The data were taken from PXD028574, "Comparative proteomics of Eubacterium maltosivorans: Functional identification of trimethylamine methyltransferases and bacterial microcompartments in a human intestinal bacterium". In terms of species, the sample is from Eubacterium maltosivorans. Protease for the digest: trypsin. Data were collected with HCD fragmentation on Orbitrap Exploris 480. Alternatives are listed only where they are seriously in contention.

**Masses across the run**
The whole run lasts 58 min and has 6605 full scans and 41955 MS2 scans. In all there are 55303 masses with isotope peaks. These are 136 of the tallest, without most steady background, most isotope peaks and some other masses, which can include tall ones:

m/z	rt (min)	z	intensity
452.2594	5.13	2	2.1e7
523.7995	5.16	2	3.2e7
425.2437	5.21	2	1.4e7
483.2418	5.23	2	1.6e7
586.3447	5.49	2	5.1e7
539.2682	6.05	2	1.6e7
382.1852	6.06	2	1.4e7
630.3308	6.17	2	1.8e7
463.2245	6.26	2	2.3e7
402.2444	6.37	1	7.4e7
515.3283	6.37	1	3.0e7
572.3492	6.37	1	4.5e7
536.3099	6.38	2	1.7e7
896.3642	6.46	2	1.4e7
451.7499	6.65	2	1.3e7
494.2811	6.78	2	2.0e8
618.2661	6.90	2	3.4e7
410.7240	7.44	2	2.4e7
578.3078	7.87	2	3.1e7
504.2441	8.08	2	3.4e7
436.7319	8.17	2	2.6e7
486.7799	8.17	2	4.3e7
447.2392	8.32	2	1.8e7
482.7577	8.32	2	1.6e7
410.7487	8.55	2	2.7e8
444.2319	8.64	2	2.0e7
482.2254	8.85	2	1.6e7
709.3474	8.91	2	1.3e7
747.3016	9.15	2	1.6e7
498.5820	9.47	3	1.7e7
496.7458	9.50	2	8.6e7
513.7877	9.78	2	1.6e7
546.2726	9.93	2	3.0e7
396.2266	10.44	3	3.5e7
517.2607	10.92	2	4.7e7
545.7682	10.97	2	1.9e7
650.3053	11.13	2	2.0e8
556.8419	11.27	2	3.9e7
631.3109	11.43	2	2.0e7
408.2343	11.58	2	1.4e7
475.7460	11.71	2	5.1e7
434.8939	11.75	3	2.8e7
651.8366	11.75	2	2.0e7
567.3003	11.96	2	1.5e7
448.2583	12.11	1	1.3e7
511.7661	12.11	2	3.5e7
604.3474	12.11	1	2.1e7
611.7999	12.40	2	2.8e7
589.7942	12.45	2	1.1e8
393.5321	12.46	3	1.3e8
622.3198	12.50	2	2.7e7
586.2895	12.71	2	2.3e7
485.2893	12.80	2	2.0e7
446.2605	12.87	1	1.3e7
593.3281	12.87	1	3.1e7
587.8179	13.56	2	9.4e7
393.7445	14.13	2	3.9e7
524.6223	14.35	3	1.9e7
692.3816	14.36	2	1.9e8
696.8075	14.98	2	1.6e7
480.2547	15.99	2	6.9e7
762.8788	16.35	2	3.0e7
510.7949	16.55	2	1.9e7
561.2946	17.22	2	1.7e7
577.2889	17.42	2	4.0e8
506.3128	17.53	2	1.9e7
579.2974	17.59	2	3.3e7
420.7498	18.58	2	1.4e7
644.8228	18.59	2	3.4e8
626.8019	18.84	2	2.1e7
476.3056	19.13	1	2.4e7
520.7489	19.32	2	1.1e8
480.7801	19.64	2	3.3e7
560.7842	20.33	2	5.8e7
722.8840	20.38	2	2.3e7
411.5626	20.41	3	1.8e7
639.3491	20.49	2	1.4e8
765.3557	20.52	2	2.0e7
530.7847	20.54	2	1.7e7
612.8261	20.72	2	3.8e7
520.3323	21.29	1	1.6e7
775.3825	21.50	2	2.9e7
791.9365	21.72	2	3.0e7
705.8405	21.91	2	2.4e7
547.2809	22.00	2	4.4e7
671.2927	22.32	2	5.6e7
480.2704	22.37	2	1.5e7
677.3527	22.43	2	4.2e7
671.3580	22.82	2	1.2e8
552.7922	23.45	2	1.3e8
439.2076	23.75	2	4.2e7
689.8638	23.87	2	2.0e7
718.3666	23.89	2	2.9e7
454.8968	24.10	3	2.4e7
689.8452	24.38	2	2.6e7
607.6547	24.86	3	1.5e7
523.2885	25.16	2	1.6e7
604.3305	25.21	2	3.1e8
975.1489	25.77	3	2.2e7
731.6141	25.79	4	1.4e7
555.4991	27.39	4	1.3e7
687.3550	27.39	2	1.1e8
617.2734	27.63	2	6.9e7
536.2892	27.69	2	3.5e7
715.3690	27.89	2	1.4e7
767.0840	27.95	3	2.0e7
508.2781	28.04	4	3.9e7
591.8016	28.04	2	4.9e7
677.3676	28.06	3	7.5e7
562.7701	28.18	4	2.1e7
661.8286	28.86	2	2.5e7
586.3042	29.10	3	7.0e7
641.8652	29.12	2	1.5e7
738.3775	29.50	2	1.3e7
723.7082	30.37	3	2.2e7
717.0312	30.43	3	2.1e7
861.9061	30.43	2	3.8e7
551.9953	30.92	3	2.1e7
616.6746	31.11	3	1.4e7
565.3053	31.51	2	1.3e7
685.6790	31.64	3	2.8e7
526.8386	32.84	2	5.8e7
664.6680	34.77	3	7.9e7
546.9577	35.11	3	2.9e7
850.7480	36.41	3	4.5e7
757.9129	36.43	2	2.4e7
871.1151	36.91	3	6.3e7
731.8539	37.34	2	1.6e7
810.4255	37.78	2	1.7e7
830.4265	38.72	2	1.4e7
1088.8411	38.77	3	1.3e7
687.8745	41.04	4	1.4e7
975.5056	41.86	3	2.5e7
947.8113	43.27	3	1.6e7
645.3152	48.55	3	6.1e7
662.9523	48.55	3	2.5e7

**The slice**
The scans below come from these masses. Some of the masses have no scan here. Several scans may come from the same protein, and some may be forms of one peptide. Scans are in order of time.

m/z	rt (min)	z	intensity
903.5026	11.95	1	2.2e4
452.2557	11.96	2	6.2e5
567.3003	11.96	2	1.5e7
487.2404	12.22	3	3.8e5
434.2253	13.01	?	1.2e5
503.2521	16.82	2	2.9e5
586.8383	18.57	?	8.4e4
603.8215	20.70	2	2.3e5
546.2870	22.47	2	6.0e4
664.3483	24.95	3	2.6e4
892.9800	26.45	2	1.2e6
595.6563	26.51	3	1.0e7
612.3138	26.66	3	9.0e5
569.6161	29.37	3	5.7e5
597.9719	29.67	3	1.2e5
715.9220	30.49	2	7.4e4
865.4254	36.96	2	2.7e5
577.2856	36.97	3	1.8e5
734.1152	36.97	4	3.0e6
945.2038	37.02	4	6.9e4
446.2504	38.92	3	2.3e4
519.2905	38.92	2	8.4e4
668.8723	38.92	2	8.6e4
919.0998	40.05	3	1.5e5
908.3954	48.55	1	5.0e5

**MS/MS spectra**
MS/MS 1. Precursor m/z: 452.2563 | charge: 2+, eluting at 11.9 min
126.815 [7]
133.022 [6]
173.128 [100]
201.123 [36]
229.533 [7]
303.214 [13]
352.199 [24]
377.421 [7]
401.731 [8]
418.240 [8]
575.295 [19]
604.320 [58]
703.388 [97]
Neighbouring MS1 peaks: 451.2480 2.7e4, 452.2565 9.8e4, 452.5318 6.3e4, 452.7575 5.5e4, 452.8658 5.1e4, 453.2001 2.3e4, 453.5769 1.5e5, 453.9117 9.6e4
Peak annotations: 173.128: a2 | 201.123: b2 | 303.214: y2 | 352.199: y5++ | 401.731: y6++ | 418.240: y3 | 604.320: y4 | 703.388: y5
Proposed sequence: TVVWDRK
Estimated confidence: firm, 99%
Protein: Glycerol kinase (glpK, A0A4P9C9B7)

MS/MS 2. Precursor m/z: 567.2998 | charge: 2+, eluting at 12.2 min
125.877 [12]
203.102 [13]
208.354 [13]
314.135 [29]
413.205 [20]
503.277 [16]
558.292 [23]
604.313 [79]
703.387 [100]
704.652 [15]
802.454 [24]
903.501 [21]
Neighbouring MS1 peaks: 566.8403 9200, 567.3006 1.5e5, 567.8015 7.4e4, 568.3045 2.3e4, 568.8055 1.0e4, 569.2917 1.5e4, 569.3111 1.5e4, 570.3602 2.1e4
Peak annotations: 203.102: a2 | 314.135: b3-H2O | 413.205: b4-H2O | 558.292: prec-H2O++ | 604.313: y4 | 703.387: y5 | 802.454: y6 | 903.501: y7
Proposed sequence: ETTVVWDRK
Estimated confidence: firm, 99%
Protein: Glycerol kinase (glpK, A0A4P9C9B7)

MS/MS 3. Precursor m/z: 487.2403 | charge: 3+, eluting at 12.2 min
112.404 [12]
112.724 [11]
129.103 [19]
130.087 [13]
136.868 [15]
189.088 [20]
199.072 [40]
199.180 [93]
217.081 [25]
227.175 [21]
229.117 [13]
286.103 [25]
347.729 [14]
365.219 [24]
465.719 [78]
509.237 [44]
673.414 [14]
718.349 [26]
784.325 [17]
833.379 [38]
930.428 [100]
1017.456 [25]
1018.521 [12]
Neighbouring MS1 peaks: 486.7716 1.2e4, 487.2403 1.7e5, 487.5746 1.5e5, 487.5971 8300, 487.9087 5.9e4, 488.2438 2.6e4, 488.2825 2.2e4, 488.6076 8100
Peak annotations: 129.103: y1-H2O | 130.087: y1-NH3 | 189.088: internal TS | 199.072: internal DT-H2O | 199.180: a2 | 217.081: internal DT | 227.175: b2 | 229.117: internal ID | 365.219: y3 | 465.719: y8++ | 509.237: y9++ | 718.349: y6 | 833.379: y7 | 930.428: y8 | 1017.456: y9
Proposed sequence: IIDTSPDSEHFAK
Estimated confidence: firm, 99%
Protein: Glycerol kinase (glpK, A0A4P9C9B7)

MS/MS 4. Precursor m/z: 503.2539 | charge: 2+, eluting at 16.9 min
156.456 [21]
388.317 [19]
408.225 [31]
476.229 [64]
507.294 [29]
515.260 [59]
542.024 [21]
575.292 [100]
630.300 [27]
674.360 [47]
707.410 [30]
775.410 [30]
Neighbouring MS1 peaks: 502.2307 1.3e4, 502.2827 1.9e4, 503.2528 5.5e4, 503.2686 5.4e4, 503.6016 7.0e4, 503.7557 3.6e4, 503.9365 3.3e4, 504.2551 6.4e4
Compared with scan 2, this peptide measures about 128.09 Da lighter. Shifted by that mass: scan 2's y4 to 476.229 (y3 here), y5 to 575.292 (y4 here), y6 to 674.360 (y5 here), y7 to 775.410 (y6 here).
Peak annotations: 476.229: y3 | 575.292: y4 | 674.360: y5 | 775.410: y6
Proposed sequence: ETTVVWDR
Estimated confidence: firm, 99%
Protein: Glycerol kinase (glpK, A0A4P9C9B7)

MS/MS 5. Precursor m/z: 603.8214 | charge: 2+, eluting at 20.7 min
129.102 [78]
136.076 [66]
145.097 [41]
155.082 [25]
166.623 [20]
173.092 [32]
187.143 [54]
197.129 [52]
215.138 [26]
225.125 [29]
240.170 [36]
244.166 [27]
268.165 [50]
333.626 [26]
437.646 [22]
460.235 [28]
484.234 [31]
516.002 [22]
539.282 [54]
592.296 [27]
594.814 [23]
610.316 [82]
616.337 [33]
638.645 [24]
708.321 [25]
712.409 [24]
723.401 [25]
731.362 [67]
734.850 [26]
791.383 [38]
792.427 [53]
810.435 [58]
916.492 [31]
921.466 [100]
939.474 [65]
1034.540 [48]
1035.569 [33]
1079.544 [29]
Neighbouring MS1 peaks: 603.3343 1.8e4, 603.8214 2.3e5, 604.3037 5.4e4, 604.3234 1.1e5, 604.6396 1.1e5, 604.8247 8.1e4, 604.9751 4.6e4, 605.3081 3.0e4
Peak annotations: 129.102: y1-H2O | 136.076: imm. Y | 145.097: a2 | 155.082: b2-H2O | 173.092: b2 | 187.143: internal TL-CO | 197.129: internal LE[Dehydrated]-CO | 215.138: internal TL | 225.125: internal LE[Dehydrated] | 268.165: b3-H2O | 484.234: b5 | 539.282: y4 | 594.814: prec-H2O++ | 610.316: y5 | 723.401: y6 | 792.427: y7-H2O | 810.435: y7 | 921.466: y8 | 1034.540: y9
Proposed sequence: ATLE[Dehydrated]SLAYQTK
Estimated confidence: tentative, 55%
Close rivals: ATLES[Dehydrated]LAYQTK (speculative, 25%)
Localization is not certain.
Protein: Glycerol kinase (glpK, A0A4P9C9B7)

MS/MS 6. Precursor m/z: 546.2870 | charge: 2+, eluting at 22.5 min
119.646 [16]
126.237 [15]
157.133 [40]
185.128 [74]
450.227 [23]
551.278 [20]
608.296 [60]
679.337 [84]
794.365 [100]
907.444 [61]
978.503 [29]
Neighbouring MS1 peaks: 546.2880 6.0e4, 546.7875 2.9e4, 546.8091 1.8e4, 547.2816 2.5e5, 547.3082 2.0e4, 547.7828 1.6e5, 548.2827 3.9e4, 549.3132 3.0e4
Peak annotations: 157.133: a2 | 185.128: b2 | 450.227: y4 | 551.278: y5 | 608.296: y6 | 679.337: y7 | 794.365: y8 | 907.444: y9
Proposed sequence: LALDAGTTSSR
Estimated confidence: firm, 99%
Protein: Glycerol kinase (glpK, A0A4P9C9B7)

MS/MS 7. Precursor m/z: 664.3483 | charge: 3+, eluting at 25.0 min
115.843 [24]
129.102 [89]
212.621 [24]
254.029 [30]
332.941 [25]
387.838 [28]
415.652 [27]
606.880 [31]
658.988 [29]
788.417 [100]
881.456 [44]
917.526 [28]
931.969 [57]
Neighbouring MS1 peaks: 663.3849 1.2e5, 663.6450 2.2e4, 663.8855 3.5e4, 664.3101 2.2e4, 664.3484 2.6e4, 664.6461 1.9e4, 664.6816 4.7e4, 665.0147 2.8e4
Peak annotations: 788.417: y12++ | 881.456: y14++ | 931.969: y15++
Proposed sequence: KTGEPVYNAIVWQC[Propionamide]RR
Estimated confidence: speculative, 30%
Protein: Glycerol kinase (glpK, A0A4P9C9B7), if the peptide is right

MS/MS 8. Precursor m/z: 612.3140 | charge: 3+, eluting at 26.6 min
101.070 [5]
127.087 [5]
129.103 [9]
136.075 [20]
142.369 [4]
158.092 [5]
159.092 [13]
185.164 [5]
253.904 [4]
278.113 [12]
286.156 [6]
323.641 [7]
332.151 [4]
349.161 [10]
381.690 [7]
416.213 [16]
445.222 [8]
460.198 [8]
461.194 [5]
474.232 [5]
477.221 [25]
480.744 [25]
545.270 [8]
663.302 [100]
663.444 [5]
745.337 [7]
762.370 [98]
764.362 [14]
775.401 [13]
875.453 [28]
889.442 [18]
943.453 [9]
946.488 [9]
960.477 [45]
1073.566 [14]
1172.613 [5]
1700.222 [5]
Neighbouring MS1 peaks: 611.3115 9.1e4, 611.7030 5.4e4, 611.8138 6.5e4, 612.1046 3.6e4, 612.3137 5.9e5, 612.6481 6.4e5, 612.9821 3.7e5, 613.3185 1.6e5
Peak annotations: 101.070: imm. Q | 136.075: imm. Y | 158.092: y1-NH3 | 159.092: imm. W | 278.113: internal YN | 286.156: internal VW | 323.641: y4-NH3++ | 332.151: y4++ | 349.161: y2 | 381.690: y5++ | 416.213: b4 | 445.222: b8++ | 460.198: y3-NH3 | 474.232: internal PVYN | 477.221: y3 | 480.744: b9++ | 545.270: internal PVYNA | 663.302: y4 | 745.337: y5-NH3 | 762.370: y5 | 775.401: b7 | 875.453: y6 | 889.442: b8 | 943.453: b9-NH3 | 946.488: y7 | 960.477: b9 | 1073.566: b10 | 1172.613: b11
Proposed sequence: KTGEPVYNAIVWQC[Propionamide]R
Estimated confidence: fair, 75%
Protein: Glycerol kinase (glpK, A0A4P9C9B7), if the peptide is right

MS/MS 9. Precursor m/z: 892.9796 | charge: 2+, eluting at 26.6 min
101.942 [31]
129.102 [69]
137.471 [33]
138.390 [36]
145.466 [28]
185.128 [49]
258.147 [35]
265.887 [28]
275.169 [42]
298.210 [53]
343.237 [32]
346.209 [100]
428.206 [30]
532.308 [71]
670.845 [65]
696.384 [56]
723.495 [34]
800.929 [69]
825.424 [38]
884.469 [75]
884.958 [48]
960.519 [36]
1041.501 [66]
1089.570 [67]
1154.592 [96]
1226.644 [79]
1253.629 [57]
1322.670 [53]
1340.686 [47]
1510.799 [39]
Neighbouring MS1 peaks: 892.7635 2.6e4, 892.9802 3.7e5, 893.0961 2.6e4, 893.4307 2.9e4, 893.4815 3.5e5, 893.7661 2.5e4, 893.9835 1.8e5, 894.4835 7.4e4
Peak annotations: 129.102: y1-H2O | 185.128: b2 | 258.147: y2-NH3 | 275.169: y2 | 298.210: b3 | 346.209: y3 | 532.308: y5 | 670.845: b12++ | 696.384: b6 | 800.929: y14++ | 825.424: b7 | 884.469: prec-NH3++ | 960.519: y9 | 1041.501: b9 | 1089.570: y10 | 1154.592: b10 | 1226.644: y11 | 1253.629: b11 | 1322.670: b12-H2O | 1340.686: b12 | 1510.799: b14
Proposed sequence: AILFNHESEIVSVAQK
Estimated confidence: firm, 99%
Protein: Glycerol kinase (glpK, A0A4P9C9B7)

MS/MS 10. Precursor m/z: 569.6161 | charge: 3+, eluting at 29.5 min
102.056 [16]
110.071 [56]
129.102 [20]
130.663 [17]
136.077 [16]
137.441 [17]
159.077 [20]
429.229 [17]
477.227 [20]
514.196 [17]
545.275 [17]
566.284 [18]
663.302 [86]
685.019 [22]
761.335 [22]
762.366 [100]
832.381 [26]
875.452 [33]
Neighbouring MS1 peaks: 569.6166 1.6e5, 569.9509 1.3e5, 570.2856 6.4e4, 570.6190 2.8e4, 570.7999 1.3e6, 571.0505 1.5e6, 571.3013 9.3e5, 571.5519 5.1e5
Peak annotations: 102.056: imm. E | 136.077: imm. Y | 159.077: b2 | 477.227: y3 | 663.302: y4 | 761.335: b7 | 762.366: y5 | 832.381: b8 | 875.452: y6
Proposed sequence: TGEPVYNAIVWQC[Propionamide]R
Estimated confidence: tentative, 40%
Protein: Glycerol kinase (glpK, A0A4P9C9B7), if the peptide is right

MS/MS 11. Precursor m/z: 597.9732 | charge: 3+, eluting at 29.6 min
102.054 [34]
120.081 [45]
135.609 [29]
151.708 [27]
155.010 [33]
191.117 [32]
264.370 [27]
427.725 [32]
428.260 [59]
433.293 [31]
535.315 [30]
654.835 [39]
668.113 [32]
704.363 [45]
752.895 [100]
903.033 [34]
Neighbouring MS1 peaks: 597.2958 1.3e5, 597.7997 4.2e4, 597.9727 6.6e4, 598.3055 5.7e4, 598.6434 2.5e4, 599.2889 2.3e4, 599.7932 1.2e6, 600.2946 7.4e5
Peak annotations: 102.054: imm. E | 654.835: y10++ | 704.363: y11++ | 752.895: y12++
Proposed sequence: TGEPVYNAIVWQCRR
Estimated confidence: tentative, 60%
Protein: Glycerol kinase (glpK, A0A4P9C9B7), if the peptide is right

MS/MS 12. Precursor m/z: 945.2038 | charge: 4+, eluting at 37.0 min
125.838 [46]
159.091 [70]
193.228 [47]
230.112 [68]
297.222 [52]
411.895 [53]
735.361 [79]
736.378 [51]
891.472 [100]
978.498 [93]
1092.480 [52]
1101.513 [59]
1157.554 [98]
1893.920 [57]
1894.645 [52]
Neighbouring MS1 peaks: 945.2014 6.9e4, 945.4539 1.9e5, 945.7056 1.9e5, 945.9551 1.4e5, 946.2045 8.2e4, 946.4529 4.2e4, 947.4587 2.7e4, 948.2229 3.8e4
Peak annotations: 159.091: imm. W | 230.112: internal TQ | 735.361: y7 | 891.472: y9 | 978.498: y10 | 1092.480: b18-NH3++ | 1157.554: b19++
Proposed sequence: EFTQIYPKPGWVEHDPM[Oxidation]EIWATQSGVVSEAMAK
Estimated confidence: tentative, 55%
Protein: Glycerol kinase (glpK, A0A4P9C9B7), if the peptide is right

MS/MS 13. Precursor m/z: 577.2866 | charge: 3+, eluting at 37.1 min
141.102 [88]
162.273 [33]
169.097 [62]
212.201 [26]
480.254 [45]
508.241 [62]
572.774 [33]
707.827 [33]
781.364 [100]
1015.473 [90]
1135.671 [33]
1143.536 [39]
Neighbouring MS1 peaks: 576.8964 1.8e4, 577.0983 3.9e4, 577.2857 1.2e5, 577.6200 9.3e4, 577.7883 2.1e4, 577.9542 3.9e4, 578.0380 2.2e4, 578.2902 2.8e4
Peak annotations: 141.102: a2 | 169.097: b2 | 480.254: y4 | 508.241: y8++ | 781.364: y6 | 1015.473: y8 | 1143.536: y10
Proposed sequence: PAFTGLGAPHWDAYAR
Estimated confidence: good, 90%
Protein: Glycerol kinase (glpK, A0A4P9C9B7)

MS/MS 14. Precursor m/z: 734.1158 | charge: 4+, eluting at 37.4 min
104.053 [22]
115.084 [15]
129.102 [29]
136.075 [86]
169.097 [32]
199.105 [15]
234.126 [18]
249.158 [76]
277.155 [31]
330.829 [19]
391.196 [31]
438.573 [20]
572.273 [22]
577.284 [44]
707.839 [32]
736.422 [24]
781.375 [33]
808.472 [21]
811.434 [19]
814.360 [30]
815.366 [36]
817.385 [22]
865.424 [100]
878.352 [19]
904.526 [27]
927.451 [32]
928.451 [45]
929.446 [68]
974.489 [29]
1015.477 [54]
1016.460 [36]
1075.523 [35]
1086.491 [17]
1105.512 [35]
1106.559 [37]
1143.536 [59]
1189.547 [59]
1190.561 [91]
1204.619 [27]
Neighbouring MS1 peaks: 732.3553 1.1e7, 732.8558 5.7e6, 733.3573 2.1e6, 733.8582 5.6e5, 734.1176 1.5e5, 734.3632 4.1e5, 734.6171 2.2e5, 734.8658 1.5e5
Against scan 13, the neutral mass is about 1203.60 Da heavier. The two peak together, so the shorter may have broken off the longer in the ion source. Shared peaks include that scan's y6, y8 and y10.
Peak annotations: 104.053: imm. M | 136.075: imm. Y | 572.273: y10++ | 577.284: y16+++ | 707.839: y13++ | 781.375: y6 | 811.434: b8 | 865.424: y16++ | 974.489: b9 | 1015.477: y8 | 1086.491: y9 | 1143.536: y10 | 1204.619: b11
Proposed sequence: KVPDTNGVYMVPAFTGLGAPHWDAYAR
Estimated confidence: good, 90%
Protein: Glycerol kinase (glpK, A0A4P9C9B7)

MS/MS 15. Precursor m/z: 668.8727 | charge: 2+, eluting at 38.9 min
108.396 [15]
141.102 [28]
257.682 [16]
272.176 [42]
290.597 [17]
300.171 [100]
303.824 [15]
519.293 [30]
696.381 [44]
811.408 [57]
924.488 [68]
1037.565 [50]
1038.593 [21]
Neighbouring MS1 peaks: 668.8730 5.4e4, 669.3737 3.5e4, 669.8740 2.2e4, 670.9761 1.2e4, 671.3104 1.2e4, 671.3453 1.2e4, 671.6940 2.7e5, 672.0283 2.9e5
Peak annotations: 272.176: a2 | 300.171: b2 | 519.293: y9++ | 696.381: y6 | 811.408: y7 | 924.488: y8 | 1037.565: y9
Proposed sequence: LWILDHVEGVR
Estimated confidence: good, 90%
Protein: Glycerol kinase (glpK, A0A4P9C9B7)

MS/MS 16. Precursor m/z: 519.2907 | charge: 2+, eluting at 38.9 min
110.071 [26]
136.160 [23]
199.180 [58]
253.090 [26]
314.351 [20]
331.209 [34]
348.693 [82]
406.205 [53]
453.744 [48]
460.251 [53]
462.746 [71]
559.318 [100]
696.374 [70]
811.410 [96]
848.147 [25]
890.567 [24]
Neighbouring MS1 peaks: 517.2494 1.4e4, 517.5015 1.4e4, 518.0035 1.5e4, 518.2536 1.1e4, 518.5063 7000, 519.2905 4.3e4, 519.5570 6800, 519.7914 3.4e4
Peak annotations: 110.071: imm. H | 199.180: a2 | 253.090: internal DH | 331.209: y3 | 348.693: y6++ | 406.205: y7++ | 453.744: y8-H2O++ | 460.251: y4 | 462.746: y8++ | 559.318: y5 | 696.374: y6 | 811.410: y7
Proposed sequence: ILDHVEGVR
Estimated confidence: firm, 99%
Protein: Glycerol kinase (glpK, A0A4P9C9B7)

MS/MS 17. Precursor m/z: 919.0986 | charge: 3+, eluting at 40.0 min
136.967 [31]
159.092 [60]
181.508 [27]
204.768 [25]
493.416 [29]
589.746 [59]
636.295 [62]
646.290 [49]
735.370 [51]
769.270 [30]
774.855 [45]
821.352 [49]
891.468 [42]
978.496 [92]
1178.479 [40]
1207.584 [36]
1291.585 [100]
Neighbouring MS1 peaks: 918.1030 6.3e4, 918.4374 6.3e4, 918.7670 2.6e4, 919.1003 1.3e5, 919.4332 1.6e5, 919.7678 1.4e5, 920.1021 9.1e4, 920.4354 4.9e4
Peak annotations: 159.092: imm. W | 589.746: b10++ | 636.295: y6 | 646.290: b11++ | 735.370: y7 | 774.855: b13++ | 821.352: b7 | 891.468: y9 | 978.496: y10 | 1178.479: b10 | 1207.584: y12 | 1291.585: b11
Proposed sequence: PGWVEHDPMEIWATQSGVVSEAMAK
Estimated confidence: good, 90%
Protein: Glycerol kinase (glpK, A0A4P9C9B7)

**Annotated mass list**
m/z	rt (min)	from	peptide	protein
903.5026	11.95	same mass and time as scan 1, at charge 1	TVVWDRK	glpK
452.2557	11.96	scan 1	TVVWDRK	glpK
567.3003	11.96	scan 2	ETTVVWDRK	glpK
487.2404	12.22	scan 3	IIDTSPDSEHFAK	glpK
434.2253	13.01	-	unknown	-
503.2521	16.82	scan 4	ETTVVWDR	glpK
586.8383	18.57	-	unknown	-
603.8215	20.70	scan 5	ATLE[Dehydrated]SLAYQTK (site uncertain)	glpK
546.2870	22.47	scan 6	LALDAGTTSSR	glpK
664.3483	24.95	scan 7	KTGEPVYNAIVWQC[Propionamide]RR (only a guess)	glpK, if the peptide is right
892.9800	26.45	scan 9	AILFNHESEIVSVAQK	glpK
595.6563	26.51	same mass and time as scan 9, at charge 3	AILFNHESEIVSVAQK	glpK
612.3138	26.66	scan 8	KTGEPVYNAIVWQC[Propionamide]R (uncertain)	glpK, if the peptide is right
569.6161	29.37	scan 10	TGEPVYNAIVWQC[Propionamide]R (only a guess)	glpK, if the peptide is right
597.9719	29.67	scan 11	TGEPVYNAIVWQCRR (uncertain)	glpK, if the peptide is right
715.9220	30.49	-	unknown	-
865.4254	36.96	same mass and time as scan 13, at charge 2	PAFTGLGAPHWDAYAR	glpK
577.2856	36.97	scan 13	PAFTGLGAPHWDAYAR	glpK
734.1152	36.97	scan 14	KVPDTNGVYMVPAFTGLGAPHWDAYAR	glpK
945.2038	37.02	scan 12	EFTQIYPKPGWVEHDPM[Oxidation]EIWATQSGVVSEAMAK (uncertain)	glpK, if the peptide is right
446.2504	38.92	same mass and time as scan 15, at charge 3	LWILDHVEGVR	glpK
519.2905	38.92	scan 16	ILDHVEGVR	glpK
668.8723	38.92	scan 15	LWILDHVEGVR	glpK
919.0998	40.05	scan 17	PGWVEHDPMEIWATQSGVVSEAMAK	glpK
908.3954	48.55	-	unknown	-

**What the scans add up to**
- Scans 1, 2, 3, 4, 5, 6, 9, 13, 14, 15, 16 and 17: 12 peptides of Glycerol kinase (glpK, A0A4P9C9B7). These scans cover residues 7-33, 42-66, 84-92, 143-153, 320-359 and 377-387 of its 498 residues. Scans 7, 8, 10, 11 and 12 may belong here too.